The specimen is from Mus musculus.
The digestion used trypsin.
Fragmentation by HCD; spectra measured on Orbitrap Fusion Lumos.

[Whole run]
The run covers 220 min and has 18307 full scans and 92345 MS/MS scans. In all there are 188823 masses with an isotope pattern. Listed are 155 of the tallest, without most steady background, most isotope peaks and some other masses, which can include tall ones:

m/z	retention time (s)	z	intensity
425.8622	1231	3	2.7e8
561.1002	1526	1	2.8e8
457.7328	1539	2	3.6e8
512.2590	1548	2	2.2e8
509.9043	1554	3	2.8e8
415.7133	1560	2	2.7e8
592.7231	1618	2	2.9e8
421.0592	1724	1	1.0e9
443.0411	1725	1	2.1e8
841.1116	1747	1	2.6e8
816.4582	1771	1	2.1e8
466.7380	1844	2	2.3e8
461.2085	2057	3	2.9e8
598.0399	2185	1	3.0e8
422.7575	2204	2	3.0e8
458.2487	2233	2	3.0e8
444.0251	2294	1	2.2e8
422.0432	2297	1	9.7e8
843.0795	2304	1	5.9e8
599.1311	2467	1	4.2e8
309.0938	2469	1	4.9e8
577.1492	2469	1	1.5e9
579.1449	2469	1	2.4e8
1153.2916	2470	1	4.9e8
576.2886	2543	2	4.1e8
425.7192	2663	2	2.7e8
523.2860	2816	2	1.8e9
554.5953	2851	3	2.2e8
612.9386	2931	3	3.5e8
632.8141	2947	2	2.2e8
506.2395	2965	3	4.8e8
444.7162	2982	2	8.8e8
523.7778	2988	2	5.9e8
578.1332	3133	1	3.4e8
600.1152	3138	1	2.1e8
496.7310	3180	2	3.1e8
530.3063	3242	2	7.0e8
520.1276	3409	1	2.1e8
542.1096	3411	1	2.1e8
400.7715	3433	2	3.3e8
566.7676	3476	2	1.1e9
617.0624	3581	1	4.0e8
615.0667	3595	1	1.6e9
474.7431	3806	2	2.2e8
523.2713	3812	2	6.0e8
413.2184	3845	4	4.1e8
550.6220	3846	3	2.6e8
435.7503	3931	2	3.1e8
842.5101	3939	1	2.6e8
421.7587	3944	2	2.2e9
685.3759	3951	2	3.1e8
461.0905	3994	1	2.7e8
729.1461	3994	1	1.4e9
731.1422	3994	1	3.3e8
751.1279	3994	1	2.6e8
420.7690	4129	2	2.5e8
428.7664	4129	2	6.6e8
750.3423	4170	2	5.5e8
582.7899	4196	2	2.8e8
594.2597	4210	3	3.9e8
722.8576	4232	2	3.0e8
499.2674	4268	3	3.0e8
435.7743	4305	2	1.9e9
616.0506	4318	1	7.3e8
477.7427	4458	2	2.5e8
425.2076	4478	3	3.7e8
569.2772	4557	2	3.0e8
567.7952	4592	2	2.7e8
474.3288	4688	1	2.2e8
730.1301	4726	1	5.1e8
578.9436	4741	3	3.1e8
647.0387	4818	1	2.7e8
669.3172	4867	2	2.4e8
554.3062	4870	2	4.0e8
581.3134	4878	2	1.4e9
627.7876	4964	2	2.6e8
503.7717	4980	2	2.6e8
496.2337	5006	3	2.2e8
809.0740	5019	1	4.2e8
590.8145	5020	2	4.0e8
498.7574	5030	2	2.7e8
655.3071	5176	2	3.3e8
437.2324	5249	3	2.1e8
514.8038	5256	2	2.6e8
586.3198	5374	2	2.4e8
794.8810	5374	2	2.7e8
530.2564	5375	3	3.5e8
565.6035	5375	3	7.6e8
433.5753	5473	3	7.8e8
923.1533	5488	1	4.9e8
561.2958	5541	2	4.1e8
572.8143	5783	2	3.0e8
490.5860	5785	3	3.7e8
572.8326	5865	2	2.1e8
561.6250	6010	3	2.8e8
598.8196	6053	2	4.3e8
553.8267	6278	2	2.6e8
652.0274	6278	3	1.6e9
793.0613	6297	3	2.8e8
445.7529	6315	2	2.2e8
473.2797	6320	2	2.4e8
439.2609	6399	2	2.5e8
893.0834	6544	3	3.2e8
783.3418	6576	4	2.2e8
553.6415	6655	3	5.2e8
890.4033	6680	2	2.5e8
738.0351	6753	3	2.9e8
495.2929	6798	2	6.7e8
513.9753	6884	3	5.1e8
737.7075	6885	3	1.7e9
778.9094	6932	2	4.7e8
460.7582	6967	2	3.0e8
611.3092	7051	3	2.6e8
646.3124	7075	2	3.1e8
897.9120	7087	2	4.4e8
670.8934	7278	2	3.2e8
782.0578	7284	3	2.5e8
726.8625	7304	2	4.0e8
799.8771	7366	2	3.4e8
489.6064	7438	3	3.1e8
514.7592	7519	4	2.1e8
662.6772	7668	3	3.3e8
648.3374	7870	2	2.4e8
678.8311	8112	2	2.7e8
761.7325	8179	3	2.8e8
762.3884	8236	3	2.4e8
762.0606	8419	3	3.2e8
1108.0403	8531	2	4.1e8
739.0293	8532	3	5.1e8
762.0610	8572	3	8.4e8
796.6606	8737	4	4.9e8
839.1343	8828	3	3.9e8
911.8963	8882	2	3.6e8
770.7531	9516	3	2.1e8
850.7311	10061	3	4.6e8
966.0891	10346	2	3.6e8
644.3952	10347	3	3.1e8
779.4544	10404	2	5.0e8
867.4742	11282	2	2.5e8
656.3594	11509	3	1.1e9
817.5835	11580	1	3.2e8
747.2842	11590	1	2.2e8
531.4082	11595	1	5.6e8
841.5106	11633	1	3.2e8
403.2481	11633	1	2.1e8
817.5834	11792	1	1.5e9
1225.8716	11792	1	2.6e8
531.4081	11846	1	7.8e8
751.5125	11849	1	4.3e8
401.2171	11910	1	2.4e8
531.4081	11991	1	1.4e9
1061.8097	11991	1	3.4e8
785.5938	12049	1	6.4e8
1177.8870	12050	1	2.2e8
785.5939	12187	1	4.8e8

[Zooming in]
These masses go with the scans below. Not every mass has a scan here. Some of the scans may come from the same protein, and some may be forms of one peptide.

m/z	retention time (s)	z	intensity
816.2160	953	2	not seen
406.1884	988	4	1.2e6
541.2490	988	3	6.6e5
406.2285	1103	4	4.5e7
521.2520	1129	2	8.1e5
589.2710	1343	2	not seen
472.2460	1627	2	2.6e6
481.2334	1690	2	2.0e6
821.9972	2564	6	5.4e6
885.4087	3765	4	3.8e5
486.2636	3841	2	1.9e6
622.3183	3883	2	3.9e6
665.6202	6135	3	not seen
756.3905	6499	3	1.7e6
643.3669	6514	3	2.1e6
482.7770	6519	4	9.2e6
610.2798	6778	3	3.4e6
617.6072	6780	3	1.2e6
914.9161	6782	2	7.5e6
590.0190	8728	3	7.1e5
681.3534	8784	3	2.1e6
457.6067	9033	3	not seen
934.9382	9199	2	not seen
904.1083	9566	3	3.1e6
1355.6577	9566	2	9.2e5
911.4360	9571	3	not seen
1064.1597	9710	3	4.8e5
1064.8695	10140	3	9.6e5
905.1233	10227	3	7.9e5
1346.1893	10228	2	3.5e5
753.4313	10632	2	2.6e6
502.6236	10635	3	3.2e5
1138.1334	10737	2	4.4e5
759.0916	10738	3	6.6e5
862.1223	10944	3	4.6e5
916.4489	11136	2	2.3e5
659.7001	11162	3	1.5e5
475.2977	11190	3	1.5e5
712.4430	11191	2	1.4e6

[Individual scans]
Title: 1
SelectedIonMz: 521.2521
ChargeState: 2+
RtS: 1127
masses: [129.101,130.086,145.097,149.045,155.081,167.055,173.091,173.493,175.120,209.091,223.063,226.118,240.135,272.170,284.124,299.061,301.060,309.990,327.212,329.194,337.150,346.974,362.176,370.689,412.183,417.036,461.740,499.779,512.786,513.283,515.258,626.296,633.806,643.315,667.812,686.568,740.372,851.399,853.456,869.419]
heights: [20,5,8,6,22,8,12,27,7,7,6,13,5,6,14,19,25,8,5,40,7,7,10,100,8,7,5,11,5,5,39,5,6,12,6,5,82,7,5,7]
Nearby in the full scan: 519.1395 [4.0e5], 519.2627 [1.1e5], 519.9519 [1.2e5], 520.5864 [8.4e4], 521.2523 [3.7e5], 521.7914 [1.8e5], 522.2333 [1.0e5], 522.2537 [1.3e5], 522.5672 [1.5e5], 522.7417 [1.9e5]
Peptide candidates:
* ATEPQGEPGR (99%)
Assigned peaks:
145.097: a2
155.081: b2-H2O
173.091: b2
175.120: y1
226.118: int PQ
284.124: b3-H2O
329.194: y3
362.176: y7-NH3++
370.689: y7++
412.183: int EPQG
515.258: y5
626.296: y6-NH3
643.315: y6
740.372: y7
851.399: y8-H2O
869.419: y8

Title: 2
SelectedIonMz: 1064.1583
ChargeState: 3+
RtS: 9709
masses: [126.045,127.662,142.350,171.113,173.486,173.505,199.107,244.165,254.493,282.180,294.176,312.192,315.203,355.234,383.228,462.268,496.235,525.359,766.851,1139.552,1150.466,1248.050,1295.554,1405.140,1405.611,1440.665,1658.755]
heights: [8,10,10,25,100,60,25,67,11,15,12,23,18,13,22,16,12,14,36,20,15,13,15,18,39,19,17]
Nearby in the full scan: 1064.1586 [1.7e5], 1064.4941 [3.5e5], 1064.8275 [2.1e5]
Peptide candidates:
* TPLAGQQFTSRDDDPYC[Carbamidomethyl]VAC[Carbamidomethyl]FGELFAPK (90%)
Assigned peaks:
171.113: a2
199.107: b2
244.165: y2
282.180: int PLA
312.192: b3
315.203: y3
355.234: a4
383.228: b4
462.268: y4
766.851: b14++
1139.552: y10
1248.050: y21++
1658.755: y14

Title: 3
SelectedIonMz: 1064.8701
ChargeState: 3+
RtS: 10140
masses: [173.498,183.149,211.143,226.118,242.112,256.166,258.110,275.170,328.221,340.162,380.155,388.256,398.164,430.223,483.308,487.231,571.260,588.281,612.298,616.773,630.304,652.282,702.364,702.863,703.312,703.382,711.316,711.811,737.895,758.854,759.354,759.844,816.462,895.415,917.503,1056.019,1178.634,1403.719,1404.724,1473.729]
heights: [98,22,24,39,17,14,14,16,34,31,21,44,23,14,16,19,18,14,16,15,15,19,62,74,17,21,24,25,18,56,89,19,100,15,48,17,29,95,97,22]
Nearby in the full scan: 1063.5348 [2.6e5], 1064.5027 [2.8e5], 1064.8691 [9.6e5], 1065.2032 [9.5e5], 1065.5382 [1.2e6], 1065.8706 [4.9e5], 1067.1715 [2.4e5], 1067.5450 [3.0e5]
Peptide candidates:
* EQGTLTGMNETSATLIAAPQNFTPSMILQK (90%)
Assigned peaks:
256.166: int IAA
258.110: b2
275.170: y2
328.221: int TLI
340.162: int PQN
388.256: y3
398.164: b4-H2O
487.231: int PQNF
612.298: b6-H2O
630.304: b6
702.364: y12++
702.863: y12++ isotope
737.895: y13++
816.462: y7
917.503: y8
1178.634: y10
1403.719: y12
1404.724: y12 isotope

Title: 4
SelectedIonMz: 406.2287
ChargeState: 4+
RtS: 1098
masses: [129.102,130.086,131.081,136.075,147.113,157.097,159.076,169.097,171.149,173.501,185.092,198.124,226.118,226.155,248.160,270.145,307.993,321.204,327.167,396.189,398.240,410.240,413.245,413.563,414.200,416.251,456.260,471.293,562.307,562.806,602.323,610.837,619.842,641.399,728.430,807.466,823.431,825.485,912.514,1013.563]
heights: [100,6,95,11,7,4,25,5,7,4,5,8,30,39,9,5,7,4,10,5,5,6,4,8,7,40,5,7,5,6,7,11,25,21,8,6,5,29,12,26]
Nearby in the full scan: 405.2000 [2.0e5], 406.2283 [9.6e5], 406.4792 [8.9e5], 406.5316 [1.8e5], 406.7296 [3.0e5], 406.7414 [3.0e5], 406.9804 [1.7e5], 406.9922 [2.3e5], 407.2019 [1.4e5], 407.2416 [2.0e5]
Peptide candidates: unidentified

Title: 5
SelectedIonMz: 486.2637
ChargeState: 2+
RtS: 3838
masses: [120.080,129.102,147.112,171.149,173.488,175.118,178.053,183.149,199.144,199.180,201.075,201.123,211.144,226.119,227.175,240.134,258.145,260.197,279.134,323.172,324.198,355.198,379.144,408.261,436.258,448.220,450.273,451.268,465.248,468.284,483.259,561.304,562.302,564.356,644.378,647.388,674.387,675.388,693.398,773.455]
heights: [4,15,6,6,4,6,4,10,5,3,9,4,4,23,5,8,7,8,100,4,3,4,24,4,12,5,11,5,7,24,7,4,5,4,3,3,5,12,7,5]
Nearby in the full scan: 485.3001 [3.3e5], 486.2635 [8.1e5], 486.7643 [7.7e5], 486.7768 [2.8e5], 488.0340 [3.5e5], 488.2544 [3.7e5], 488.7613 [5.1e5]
Peptide candidates: unknown

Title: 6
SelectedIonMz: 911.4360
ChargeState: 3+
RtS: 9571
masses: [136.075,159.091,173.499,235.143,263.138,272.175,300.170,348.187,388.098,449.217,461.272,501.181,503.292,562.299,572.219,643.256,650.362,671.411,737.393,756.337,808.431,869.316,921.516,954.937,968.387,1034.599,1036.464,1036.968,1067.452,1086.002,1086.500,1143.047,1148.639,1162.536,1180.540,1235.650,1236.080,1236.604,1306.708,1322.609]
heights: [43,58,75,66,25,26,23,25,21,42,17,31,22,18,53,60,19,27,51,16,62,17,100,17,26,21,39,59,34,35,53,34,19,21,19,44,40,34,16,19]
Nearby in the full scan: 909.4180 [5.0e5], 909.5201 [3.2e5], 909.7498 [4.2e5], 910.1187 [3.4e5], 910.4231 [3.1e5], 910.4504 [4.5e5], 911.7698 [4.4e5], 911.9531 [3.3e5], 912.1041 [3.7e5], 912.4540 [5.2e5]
Peptide candidates:
* YVWLVYEQEQPLSC[Carbamidomethyl]DEPILSNK and a sodium ion in place of a proton (+21.982 Da), position not fixed by the fragments (40%)
* another sequence or form (60%)
Assigned peaks:
136.075: imm. Y
159.091: imm. W
235.143: a2
263.138: b2
348.187: y3
449.217: b3
461.272: y4
562.299: b4
671.411: y6
954.937: y16++
1036.464: y17++
1036.968: y17++ isotope
1086.002: y18++
1086.500: b8-NH3
1162.536: y10

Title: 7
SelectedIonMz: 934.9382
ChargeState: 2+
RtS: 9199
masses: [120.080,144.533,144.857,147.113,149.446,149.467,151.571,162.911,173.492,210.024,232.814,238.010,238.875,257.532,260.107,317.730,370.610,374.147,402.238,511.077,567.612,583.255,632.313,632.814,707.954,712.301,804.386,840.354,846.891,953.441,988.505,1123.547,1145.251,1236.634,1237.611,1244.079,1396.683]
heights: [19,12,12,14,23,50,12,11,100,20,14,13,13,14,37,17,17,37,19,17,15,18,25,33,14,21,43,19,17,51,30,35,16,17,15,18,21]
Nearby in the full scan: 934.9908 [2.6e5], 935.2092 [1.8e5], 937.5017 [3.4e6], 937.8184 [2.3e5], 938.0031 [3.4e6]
Peptide candidates:
* VC[Carbamidomethyl]NVC[Carbamidomethyl]LGILQEFC[Carbamidomethyl]EK (99%)
Assigned peaks:
120.080: imm. F
147.113: y1
260.107: b2
374.147: b3
583.255: y4
712.301: y5
840.354: y6
953.441: y7
1123.547: y9
1236.634: y10

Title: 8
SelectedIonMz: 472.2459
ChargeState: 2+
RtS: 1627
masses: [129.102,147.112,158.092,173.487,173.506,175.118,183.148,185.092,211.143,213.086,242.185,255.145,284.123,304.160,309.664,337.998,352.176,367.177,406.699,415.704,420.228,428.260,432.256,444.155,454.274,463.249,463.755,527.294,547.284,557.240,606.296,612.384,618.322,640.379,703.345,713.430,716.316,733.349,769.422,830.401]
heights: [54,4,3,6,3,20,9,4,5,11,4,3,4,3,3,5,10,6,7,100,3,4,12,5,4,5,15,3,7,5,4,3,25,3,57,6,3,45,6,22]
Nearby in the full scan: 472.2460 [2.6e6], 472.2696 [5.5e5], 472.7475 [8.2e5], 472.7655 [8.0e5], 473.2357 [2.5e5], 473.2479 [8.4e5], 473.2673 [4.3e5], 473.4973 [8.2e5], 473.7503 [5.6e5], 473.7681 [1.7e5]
Peptide candidates:
* IPKDEEGR (85%)
* IPDKEEGR (5%)
These differ by one swap of neighbours.
Assigned peaks (first sequence):
158.092: y1-NH3
175.118: y1
183.148: a2
211.143: b2
367.177: y6++
406.699: y7-H2O++
415.704: y7++
716.316: y6-NH3
733.349: y6
830.401: y7

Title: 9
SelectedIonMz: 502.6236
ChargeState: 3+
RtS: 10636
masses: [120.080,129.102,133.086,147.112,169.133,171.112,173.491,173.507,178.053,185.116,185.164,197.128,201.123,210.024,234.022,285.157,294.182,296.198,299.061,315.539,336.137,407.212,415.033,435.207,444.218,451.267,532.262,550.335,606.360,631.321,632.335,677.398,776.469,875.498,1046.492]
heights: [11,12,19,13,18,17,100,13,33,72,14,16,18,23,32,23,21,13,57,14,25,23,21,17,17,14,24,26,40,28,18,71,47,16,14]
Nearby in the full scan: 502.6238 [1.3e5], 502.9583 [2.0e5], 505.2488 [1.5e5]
Peptide candidates:
* MFGVPVVVAVNVFK (99%)
Assigned peaks:
120.080: imm. F
129.102: y1-H2O
147.112: y1
197.128: y3++
285.157: int AVN
294.182: y2
296.198: int VPV
336.137: b3
407.212: a4
435.207: b4
532.262: b5
606.360: y5
631.321: b6
677.398: y6
776.469: y7

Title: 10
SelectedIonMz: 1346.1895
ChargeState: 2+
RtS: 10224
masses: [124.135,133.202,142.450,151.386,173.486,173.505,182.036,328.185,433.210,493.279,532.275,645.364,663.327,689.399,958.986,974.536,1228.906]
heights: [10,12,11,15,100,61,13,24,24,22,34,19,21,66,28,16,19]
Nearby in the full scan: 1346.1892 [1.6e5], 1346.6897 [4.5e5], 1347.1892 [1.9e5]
Peptide candidates:
* VIDVFAMPQSGTGVSVEAVDPVFQAK (60%)
* another sequence or form (40%)
Assigned peaks:
328.185: b3
433.210: int DVFA
493.279: y4
645.364: b6
689.399: y6
974.536: y9

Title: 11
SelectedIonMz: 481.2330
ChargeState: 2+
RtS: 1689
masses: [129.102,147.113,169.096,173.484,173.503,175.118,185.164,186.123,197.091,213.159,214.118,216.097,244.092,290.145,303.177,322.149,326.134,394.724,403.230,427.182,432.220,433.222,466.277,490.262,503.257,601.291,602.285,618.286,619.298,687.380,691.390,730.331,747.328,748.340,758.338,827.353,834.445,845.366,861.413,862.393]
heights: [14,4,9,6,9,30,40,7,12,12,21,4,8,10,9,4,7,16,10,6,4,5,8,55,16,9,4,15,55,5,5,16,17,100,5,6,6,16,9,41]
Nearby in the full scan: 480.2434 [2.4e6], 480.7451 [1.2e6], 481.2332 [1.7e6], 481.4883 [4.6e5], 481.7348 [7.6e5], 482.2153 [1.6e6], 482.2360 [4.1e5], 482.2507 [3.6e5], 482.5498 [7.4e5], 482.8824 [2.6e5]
Peptide candidates:
* VNEESLDR (99%)
Assigned peaks:
175.118: y1
186.123: a2
197.091: b2-NH3
214.118: b2
216.097: int NE-CO
244.092: int NE
290.145: y2
326.134: b3-NH3
403.230: y3
490.262: y4
601.291: y5-H2O
602.285: y5-NH3
619.298: y5
730.331: y6-H2O
748.340: y6
845.366: y7-NH3
862.393: y7

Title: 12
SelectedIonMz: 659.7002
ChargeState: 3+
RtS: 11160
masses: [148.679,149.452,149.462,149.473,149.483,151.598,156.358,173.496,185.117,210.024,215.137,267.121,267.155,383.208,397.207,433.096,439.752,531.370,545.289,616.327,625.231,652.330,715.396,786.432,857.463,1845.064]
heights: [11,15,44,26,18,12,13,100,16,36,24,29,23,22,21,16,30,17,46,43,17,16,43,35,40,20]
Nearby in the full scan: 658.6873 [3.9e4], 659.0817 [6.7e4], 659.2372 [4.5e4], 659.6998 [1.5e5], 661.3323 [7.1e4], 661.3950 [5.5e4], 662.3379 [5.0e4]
Peptide candidates:
* ELPSAPAVELLAAVAPC[Carbamidomethyl]LR (90%)
Assigned peaks:
215.137: a2
397.207: int PAVE
545.289: y4
616.327: y5
715.396: y6
786.432: y7
857.463: y8

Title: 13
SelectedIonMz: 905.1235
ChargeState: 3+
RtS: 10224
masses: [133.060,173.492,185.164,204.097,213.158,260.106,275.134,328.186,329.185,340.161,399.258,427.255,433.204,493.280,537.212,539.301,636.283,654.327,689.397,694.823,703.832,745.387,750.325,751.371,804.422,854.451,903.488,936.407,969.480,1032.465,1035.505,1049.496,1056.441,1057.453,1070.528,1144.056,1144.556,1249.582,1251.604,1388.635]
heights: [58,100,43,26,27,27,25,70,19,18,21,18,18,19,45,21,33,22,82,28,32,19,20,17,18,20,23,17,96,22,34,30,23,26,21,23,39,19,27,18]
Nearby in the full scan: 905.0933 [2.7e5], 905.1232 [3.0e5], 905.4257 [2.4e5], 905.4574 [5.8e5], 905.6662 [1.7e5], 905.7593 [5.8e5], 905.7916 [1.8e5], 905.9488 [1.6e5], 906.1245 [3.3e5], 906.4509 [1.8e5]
Peptide candidates:
* VIDVFAMPQSGTGVSVEAVDPVFQAK with a sodium ion in place of a proton (+21.982 Da); the site is not settled (40%)
* another sequence or form (60%)
Assigned peaks:
185.164: a2
213.158: b2
328.186: b3
329.185: y3-NH3
399.258: a4
427.255: b4
433.204: int DVFA
493.280: y4
689.397: y6
804.422: y7
903.488: y8
969.480: y19++
1070.528: y21++
1144.056: y22++
1144.556: y22++ isotope

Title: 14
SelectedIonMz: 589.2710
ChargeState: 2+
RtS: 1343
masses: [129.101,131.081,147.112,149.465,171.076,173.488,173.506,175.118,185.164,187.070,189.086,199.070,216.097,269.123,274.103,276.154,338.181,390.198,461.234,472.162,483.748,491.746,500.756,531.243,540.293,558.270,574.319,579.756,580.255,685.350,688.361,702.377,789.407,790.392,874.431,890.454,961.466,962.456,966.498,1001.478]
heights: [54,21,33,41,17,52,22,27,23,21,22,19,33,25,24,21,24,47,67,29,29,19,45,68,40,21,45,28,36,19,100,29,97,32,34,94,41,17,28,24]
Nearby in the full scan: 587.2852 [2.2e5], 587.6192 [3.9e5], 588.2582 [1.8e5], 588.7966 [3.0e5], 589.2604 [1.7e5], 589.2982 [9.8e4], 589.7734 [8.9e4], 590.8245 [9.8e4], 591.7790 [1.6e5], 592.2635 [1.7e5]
Peptide candidates:
* ESSGEVSETPR (90%)
Assigned peaks:
175.118: y1
189.086: a2
199.070: b2-H2O
274.103: int SGE
472.162: b5-H2O
580.255: p-H2O++
688.361: y6
874.431: y8
961.466: y9

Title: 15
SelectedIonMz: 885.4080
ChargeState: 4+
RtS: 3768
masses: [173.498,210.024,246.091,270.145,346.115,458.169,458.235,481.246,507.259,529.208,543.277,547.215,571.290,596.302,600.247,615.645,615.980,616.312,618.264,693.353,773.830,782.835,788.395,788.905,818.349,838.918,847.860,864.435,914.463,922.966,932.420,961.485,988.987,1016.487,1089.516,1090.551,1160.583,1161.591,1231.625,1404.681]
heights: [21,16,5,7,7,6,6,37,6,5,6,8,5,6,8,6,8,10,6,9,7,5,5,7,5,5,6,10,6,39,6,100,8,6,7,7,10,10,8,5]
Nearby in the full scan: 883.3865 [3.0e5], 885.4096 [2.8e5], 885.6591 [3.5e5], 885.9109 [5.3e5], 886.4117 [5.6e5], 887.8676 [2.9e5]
Peptide candidates:
* GGMTEAAQTDKQC[Carbamidomethyl]GQMPATATTAAAQPPTAHGPER (90%)
Assigned peaks:
246.091: b3
270.145: int PAT
458.169: b5-H2O
458.235: y4
481.246: y9++
529.208: b6-H2O
543.277: int PATATT
547.215: b6
600.247: b7-H2O
615.645: y19+++
615.980: y19+++ isotope
616.312: y12++
618.264: b7
693.353: y14-H2O++
773.830: b15-NH3++
788.395: y16++
838.918: y17++
847.860: b16++
864.435: y8
914.463: y19-NH3++
922.966: y19++
961.485: y9
1160.583: y11
1161.591: y11 isotope
1231.625: y12

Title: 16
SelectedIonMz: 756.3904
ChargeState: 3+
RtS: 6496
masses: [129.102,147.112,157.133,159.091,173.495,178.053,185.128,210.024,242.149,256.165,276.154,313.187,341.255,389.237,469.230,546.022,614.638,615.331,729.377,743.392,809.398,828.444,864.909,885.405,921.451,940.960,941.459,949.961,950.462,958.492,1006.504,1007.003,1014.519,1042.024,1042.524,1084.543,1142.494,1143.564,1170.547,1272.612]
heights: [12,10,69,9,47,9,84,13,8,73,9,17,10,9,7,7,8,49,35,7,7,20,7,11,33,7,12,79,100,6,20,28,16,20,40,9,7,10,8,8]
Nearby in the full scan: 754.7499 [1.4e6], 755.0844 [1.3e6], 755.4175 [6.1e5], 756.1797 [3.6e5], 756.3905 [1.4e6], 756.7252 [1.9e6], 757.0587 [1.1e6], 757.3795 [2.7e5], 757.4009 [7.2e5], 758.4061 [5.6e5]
Peptide candidates:
* ALAIGPQESKEEWVNPELEK (99%)
Assigned peaks:
129.102: y1-H2O
147.112: y1
157.133: a2
159.091: imm. W
185.128: b2
242.149: int AIG
256.165: b3
276.154: y2
389.237: y3
469.230: int PELE
615.331: y5
729.377: y6
828.444: y7
921.451: y15++
940.960: y16-H2O++
941.459: y16-H2O++ isotope
949.961: y16++
950.462: y16++ isotope
1006.504: y17++
1007.003: y17++ isotope
1014.519: y8
1042.024: y18++
1042.524: y18++ isotope
1143.564: y9
1272.612: y10

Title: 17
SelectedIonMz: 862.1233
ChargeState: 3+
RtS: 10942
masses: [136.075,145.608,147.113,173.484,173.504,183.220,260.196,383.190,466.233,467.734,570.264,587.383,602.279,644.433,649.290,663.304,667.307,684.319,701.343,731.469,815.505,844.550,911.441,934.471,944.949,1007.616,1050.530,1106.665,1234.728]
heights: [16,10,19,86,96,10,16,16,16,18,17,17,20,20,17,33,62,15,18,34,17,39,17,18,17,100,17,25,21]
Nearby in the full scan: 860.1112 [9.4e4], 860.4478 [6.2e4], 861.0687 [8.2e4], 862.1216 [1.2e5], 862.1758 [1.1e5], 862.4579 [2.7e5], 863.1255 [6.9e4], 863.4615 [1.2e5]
Peptide candidates:
* QGPPTDAPAVDTAEQVYISSLALLK (90%)
Assigned peaks:
136.075: imm. Y
147.113: y1
260.196: y2
383.190: int PAVD
644.433: y6
649.290: b7-H2O
667.307: b7
731.469: y7
844.550: y8
934.471: b10
1007.616: y9
1106.665: y10
1234.728: y11

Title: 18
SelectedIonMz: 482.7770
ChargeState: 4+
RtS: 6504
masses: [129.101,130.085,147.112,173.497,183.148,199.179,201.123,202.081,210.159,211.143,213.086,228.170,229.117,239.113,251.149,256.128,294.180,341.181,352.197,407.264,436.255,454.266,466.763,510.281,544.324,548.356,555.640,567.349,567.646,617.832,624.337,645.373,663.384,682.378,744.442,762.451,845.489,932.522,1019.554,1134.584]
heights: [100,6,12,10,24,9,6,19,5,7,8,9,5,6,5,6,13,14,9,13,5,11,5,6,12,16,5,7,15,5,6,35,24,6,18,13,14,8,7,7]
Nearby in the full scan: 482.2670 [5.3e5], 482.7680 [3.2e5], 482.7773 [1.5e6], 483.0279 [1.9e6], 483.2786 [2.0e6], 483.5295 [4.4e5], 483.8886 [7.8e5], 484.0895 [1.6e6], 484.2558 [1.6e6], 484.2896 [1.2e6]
Peptide candidates:
* KVPDKLLDSSTVTHLFK (99%)
Assigned peaks:
129.101: y1-H2O
130.085: y1-NH3
147.112: y1
210.159: b2-H2O
211.143: b2-NH3
228.170: b2
294.180: y2
341.181: int PDK
352.197: int THL
407.264: y3
454.266: int PDKL
466.763: y8++
510.281: y9++
544.324: y4
567.349: int PDKLL
567.646: y15+++
624.337: y11++
645.373: y5
682.378: int PDKLLD
744.442: y6
845.489: y7
932.522: y8
1019.554: y9
1134.584: y10

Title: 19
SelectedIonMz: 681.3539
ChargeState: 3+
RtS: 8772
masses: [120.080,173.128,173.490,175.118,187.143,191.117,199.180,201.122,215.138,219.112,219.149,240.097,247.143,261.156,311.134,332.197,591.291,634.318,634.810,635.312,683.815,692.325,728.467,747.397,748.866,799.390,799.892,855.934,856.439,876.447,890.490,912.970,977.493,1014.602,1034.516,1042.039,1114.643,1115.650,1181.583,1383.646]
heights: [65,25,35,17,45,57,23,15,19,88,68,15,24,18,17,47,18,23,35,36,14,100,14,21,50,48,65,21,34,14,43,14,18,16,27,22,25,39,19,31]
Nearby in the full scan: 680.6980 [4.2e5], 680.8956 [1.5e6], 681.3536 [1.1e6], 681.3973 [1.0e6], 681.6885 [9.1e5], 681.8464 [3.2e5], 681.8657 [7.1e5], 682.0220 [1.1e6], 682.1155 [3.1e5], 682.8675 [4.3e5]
Peptide candidates:
* AFIITIN[Deamidated]SFGTELSKEDR (99%)
Assigned peaks:
120.080: imm. F
173.128: int LS-CO
175.118: y1
187.143: int IT-CO
191.117: a2
201.122: int LS
215.138: int IT
219.112: b2
332.197: b3
591.291: y10++
634.318: y5
634.810: y11++
635.312: y11++ isotope
683.815: y12-NH3++
692.325: y12++
747.397: y6
748.866: y13++
799.390: y14++
799.892: y14++ isotope
855.934: y15++
856.439: y15++ isotope
876.447: y7
977.493: y8
1034.516: y9
1181.583: y10
1383.646: y12

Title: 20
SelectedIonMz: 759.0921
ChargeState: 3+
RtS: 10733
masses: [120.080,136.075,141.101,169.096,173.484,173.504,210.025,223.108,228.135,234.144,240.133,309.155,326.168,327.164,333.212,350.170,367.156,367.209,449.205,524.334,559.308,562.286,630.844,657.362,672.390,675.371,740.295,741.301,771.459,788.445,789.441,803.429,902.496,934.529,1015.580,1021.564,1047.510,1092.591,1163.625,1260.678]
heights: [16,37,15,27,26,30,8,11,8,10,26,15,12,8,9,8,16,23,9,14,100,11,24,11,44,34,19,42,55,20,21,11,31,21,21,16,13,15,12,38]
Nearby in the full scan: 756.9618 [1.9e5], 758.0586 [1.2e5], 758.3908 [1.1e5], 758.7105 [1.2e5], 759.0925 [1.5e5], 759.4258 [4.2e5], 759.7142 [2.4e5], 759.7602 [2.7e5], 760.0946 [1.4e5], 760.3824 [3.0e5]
Peptide candidates:
* AGVPTSYLLIPAASYVLPEVSK (99%)
Assigned peaks:
136.075: imm. Y
141.101: int PA-CO
169.096: int PA
228.135: b3
234.144: y2
240.133: int PAA
326.168: int PEV
327.164: int PAAS
333.212: y3
350.170: int SYV
449.205: int PTSY
559.308: y5
562.286: int PTSYL
630.844: y12++
672.390: y6
675.371: int PTSYLL
771.459: y7
902.496: b9
934.529: y8
1015.580: b10
1021.564: y9
1092.591: y10
1163.625: y11
1260.678: y12

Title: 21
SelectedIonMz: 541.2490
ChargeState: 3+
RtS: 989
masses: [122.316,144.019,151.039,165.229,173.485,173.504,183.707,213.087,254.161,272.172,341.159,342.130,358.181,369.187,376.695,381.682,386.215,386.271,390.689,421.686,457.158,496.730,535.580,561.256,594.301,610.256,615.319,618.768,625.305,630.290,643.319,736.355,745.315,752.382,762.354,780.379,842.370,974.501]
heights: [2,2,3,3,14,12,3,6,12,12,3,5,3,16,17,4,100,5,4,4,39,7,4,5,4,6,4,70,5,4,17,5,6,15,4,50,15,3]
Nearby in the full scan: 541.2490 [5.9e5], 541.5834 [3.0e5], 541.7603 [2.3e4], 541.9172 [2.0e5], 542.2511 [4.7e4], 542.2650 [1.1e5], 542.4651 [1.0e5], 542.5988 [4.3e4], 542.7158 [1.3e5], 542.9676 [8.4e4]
Peptide candidates:
* NSRPSTHPDEDPRN (99%)
Assigned peaks:
213.087: int PD
254.161: int RP
341.159: b3-NH3
342.130: int PDE
358.181: b3
369.187: y3-NH3
381.682: b7-H2O++
386.215: y3
390.689: b7++
421.686: y7++
457.158: int PDED
496.730: b9++
535.580: p-NH3+++
561.256: b10++
610.256: b11-NH3++
615.319: a6
618.768: b11++
625.305: b6-H2O
630.290: y5
643.319: b6
745.315: y6
752.382: a7
762.354: b7-H2O
780.379: b7
842.370: y7

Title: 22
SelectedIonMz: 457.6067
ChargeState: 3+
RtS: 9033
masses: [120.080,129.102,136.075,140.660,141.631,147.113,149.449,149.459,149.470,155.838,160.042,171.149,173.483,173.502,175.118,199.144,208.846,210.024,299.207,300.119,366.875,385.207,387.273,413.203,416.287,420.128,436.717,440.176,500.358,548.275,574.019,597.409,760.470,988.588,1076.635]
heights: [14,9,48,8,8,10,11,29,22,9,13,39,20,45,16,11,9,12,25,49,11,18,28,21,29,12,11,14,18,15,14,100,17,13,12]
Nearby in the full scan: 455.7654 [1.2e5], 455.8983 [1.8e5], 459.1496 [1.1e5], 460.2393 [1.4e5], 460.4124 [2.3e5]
Peptide candidates:
* VVPSDLYPLVLR (99%)
Assigned peaks:
136.075: imm. Y
171.149: a2
175.118: y1
199.144: b2
299.207: y5++
300.119: int PSD
387.273: y3
413.203: int PSDL
500.358: y4
597.409: y5
760.470: y6
988.588: y8

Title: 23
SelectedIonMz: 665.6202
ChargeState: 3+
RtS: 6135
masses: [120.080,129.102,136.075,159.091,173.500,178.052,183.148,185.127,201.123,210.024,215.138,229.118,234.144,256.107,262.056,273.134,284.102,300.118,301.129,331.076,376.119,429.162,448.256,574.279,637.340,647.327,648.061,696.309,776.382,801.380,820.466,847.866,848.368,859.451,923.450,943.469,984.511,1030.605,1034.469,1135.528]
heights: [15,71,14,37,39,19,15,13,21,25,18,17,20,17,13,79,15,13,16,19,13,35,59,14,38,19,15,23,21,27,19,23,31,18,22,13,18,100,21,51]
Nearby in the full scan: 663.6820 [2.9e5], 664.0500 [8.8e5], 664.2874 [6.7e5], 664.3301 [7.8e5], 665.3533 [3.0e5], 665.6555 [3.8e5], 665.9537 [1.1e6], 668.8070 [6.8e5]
Peptide candidates:
* NWPSDEMPDFPKSDDSK (90%)
Assigned peaks:
120.080: imm. F
129.102: y1-H2O
159.091: imm. W
234.144: y2
273.134: a2
284.102: b2-NH3
300.118: int PSD
301.129: b2
376.119: int DEM
429.162: int PSDE
776.382: y7
847.866: y15++
848.368: y15++ isotope
923.450: y8
1135.528: y10

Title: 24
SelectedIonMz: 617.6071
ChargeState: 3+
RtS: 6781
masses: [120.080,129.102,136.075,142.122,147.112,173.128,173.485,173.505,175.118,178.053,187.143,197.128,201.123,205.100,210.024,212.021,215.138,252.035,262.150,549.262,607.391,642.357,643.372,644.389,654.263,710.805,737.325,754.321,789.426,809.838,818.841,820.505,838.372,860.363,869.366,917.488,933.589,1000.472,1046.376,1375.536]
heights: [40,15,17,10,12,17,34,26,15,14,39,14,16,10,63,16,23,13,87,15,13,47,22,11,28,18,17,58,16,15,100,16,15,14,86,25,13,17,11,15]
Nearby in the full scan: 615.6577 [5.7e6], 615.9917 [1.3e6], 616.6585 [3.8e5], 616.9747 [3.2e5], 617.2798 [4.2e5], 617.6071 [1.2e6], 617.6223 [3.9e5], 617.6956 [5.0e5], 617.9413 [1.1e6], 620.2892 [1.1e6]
Peptide candidates: no reliable match

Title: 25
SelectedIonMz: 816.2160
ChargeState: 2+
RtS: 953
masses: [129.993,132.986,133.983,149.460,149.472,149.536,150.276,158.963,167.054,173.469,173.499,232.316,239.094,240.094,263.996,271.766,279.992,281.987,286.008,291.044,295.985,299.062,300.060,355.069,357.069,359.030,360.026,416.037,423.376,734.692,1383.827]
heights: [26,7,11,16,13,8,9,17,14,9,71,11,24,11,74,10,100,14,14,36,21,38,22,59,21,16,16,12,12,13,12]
Peptide candidates: not identified

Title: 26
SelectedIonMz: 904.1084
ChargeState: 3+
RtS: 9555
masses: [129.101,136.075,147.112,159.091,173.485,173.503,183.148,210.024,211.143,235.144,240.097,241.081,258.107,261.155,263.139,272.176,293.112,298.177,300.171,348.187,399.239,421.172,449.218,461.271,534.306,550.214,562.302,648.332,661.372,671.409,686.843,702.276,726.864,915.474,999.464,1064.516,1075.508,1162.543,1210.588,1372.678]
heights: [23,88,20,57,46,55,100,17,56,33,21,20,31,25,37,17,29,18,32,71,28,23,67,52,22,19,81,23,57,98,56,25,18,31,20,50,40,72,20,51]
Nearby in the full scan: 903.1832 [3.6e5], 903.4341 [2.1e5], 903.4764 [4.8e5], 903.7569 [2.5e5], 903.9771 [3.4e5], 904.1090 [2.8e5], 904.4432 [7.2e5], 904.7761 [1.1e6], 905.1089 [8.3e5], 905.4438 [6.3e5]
Peptide candidates:
* YVWLVYEQEQPLSC[Carbamidomethyl]DEPILSNK (99%)
Assigned peaks:
129.101: y1-H2O
136.075: imm. Y
147.112: y1
159.091: imm. W
183.148: int PL-CO
211.143: int PL
235.144: a2
240.097: int EQ-H2O
258.107: int EQ
261.155: y2
263.139: b2
272.176: int WL-CO
293.112: int YE
298.177: int PLS
300.171: int WL
348.187: y3
399.239: int VWL
421.172: int YEQ
449.218: b3
461.271: y4
534.306: a4
550.214: int YEQE
562.302: b4
661.372: b5
671.409: y6
686.843: y12++
702.276: int PLSC[Carbamidomethyl]DE
915.474: y8
1064.516: b8-NH3
1075.508: y9
1162.543: y10
1210.588: b9
1372.678: y12

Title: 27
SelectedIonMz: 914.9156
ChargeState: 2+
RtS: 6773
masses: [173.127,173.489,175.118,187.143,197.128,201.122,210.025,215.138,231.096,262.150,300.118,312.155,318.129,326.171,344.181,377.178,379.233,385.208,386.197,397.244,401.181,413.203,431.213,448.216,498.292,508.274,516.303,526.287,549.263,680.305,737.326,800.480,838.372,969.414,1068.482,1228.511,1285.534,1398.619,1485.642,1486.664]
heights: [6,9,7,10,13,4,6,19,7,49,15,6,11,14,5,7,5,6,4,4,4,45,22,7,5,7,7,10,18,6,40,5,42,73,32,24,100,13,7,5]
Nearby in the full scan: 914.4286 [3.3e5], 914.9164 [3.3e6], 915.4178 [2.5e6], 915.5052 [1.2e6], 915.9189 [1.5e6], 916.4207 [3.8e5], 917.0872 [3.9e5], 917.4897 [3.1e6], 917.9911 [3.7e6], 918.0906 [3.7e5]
Peptide candidates:
* ITESIGC[Carbamidomethyl]VMTGMTADSR (99%)
Assigned peaks:
173.127: int SI-CO
175.118: y1
187.143: a2
197.128: b2-H2O
201.122: int SI
215.138: b2
231.096: int TE
262.150: y2
300.118: int TES-H2O
318.129: int TES
326.171: b3-H2O
344.181: b3
377.178: y3
413.203: b4-H2O
431.213: b4
448.216: y4
526.287: b5-H2O
549.263: y5
680.305: y6
737.326: y7
838.372: y8
969.414: y9
1068.482: y10
1228.511: y11
1285.534: y12
1398.619: y13
1485.642: y14

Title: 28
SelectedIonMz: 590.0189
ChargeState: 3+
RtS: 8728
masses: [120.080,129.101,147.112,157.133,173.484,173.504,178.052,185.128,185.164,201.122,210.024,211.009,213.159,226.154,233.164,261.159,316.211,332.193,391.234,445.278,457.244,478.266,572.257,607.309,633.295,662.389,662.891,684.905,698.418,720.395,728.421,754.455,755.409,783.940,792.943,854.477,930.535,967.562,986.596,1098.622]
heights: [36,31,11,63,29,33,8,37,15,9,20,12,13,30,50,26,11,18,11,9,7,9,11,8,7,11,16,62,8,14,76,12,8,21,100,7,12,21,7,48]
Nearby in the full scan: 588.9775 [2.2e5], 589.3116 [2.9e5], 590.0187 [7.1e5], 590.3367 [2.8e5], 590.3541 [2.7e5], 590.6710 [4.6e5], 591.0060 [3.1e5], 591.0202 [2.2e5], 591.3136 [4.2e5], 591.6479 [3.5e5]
Peptide candidates:
* IFLAPKPAPLLESPFK (99%)
Assigned peaks:
120.080: imm. F
129.101: y1-H2O
147.112: y1
233.164: a2
261.159: b2
391.234: y3
445.278: b4
478.266: y4
607.309: y5
662.389: y12++
662.891: y12++ isotope
720.395: y6
754.455: y14++
930.535: y8
1098.622: y10

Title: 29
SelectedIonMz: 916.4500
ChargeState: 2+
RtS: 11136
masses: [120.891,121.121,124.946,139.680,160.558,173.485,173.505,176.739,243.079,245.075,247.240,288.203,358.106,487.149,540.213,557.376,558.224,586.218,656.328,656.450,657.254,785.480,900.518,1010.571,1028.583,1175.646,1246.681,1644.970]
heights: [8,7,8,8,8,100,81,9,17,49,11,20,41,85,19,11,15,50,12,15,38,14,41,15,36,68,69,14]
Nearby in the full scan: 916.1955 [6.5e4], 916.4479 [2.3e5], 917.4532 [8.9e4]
Peptide candidates:
* C[Pyro-carbamidomethyl]VDEVAFQDEVVAVLR (75%)
* another sequence or form (25%)
Assigned peaks:
243.079: b2
245.075: int DE
288.203: y2
358.106: b3
487.149: b4
557.376: y5
558.224: a5
586.218: b5
656.450: y6
657.254: b6
785.480: y7
900.518: y8
1010.571: y9-H2O
1028.583: y9
1175.646: y10
1246.681: y11

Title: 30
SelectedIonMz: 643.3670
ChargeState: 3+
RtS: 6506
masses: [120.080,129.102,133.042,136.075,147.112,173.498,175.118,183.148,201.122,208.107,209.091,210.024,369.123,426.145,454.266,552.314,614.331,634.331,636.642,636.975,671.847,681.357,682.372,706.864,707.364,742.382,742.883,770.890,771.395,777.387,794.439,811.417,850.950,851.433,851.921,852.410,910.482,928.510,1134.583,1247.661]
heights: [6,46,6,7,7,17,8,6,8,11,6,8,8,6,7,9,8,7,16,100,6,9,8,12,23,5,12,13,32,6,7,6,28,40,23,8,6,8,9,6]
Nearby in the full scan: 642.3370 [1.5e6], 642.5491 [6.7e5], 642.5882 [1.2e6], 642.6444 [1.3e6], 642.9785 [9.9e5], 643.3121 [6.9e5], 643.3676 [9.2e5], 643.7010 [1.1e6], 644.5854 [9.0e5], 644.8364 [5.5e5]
Peptide candidates:
* KVPDKLLDSSTVTHLFK (90%)
Assigned peaks:
120.080: imm. F
129.102: y1-H2O
147.112: y1
850.950: y15++
1134.583: y10
1247.661: y11

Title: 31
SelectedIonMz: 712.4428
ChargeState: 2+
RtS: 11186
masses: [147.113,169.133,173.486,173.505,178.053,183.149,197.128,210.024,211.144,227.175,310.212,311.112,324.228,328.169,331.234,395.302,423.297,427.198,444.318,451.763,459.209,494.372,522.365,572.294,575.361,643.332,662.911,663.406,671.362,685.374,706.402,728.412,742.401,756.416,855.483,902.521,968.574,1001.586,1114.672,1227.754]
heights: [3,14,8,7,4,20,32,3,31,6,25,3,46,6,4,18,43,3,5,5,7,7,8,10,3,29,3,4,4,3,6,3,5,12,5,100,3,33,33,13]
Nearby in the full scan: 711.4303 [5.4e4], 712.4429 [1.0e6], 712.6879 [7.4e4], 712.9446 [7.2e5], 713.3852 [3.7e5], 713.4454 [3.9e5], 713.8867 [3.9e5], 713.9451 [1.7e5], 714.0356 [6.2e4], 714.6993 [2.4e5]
Peptide candidates:
* VPIIVPVMMLAIK (99%)
Assigned peaks:
147.113: y1
169.133: a2
183.149: int PI-CO
197.128: b2
211.144: int PI
227.175: int II
310.212: b3
324.228: int PII
328.169: int PVM
331.234: y3
395.302: a4
423.297: b4
444.318: y4
451.763: y8++
459.209: int PVMM
494.372: a5
522.365: b5
572.294: int PVMML
575.361: y5
643.332: int PVMMLA
662.911: y12++
706.402: y6
902.521: y8
1001.586: y9
1114.672: y10
1227.754: y11

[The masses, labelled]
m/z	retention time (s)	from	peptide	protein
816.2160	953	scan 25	no label	-
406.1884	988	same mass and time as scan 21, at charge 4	NSRPSTHPDEDPRN	Abraxas2
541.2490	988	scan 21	NSRPSTHPDEDPRN	Abraxas2
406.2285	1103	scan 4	no label	-
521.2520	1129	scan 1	ATEPQGEPGR	Rab11fip5
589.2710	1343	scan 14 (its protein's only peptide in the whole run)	ESSGEVSETPR	Ncoa3 (rests on one peptide)
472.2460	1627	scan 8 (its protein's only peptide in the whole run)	IPKDEEGR	Kif1b (rests on one peptide)
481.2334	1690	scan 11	VNEESLDR	Abraxas2
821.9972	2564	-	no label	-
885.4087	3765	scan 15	GGMTEAAQTDKQC[Carbamidomethyl]GQMPATATTAAAQPPTAHGPER	Bag3
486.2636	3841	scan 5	no label	-
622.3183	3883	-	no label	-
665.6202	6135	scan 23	NWPSDEMPDFPKSDDSK	Arhgap1
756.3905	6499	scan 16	ALAIGPQESKEEWVNPELEK	Rab11fip5
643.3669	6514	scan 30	KVPDKLLDSSTVTHLFK	Psma6
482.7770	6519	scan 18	KVPDKLLDSSTVTHLFK	Psma6
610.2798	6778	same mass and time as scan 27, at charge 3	ITESIGC[Carbamidomethyl]VMTGMTADSR	Psma6
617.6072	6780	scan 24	no label	-
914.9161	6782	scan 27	ITESIGC[Carbamidomethyl]VMTGMTADSR	Psma6
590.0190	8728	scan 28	IFLAPKPAPLLESPFK	Ap3b1
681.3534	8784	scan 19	AFIITIN[Deamidated]SFGTELSKEDR	Atp6v0d1
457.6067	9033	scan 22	VVPSDLYPLVLR	Nolc1
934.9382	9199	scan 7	VC[Carbamidomethyl]NVC[Carbamidomethyl]LGILQEFC[Carbamidomethyl]EK	Pus10
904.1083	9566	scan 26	YVWLVYEQEQPLSC[Carbamidomethyl]DEPILSNK	Pebp1
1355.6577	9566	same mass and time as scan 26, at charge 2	YVWLVYEQEQPLSC[Carbamidomethyl]DEPILSNK	Pebp1
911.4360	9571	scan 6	YVWLVYEQEQPLSC[Carbamidomethyl]DEPILSNK plus a sodium ion in place of a proton (+21.982 Da), site not determined (only a guess)	Pebp1, if the peptide is right
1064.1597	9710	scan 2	TPLAGQQFTSRDDDPYC[Carbamidomethyl]VAC[Carbamidomethyl]FGELFAPK	Fhl3
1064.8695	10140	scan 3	EQGTLTGMNETSATLIAAPQNFTPSMILQK	Ap3b1
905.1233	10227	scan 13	VIDVFAMPQSGTGVSVEAVDPVFQAK with a sodium ion in place of a proton (+21.982 Da) (unlocalised) (only a guess)	Psmd14, if the peptide is right
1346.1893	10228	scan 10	VIDVFAMPQSGTGVSVEAVDPVFQAK (uncertain)	Psmd14, if the peptide is right
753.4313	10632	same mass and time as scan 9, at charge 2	MFGVPVVVAVNVFK	Mthfd1
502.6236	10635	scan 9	MFGVPVVVAVNVFK	Mthfd1
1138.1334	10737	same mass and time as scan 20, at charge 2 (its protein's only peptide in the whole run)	AGVPTSYLLIPAASYVLPEVSK	Eif2b4 (rests on one peptide)
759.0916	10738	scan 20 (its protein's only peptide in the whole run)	AGVPTSYLLIPAASYVLPEVSK	Eif2b4 (rests on one peptide)
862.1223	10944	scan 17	QGPPTDAPAVDTAEQVYISSLALLK	Psmd14
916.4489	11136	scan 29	C[Pyro-carbamidomethyl]VDEVAFQDEVVAVLR (uncertain)	Rfc4, if the peptide is right
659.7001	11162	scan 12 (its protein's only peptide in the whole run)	ELPSAPAVELLAAVAPC[Carbamidomethyl]LR	Tarbp1 (rests on one peptide)
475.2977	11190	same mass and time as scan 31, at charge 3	VPIIVPVMMLAIK	Ap3b1
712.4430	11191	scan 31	VPIIVPVMMLAIK	Ap3b1

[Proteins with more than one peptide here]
- Scans 1 and 16: 2 peptides of Rab11 family-interacting protein 5 (Rab11fip5, Q6ZQ33). These scans cover residues 714-723 and 957-976 of its 1353 residues.
- Scans 3, 28 and 31: 3 peptides of AP-3 complex subunit beta-1 (Ap3b1, Q9Z1T1). These scans cover residues 144-156, 598-613 and 1007-1036 of its 1105 residues.
- Scans 11 and 21: 2 peptides of BRISC complex subunit Abraxas 2 (Abraxas2, Q3TCJ1). These scans cover residues 75-82 and 396-409 of its 415 residues.
- Scans 18, 27 and 30: 2 peptides of Proteasome subunit alpha type-6 (Psma6, Q9QUM9). These scans cover residues 55-88 of its 246 residues.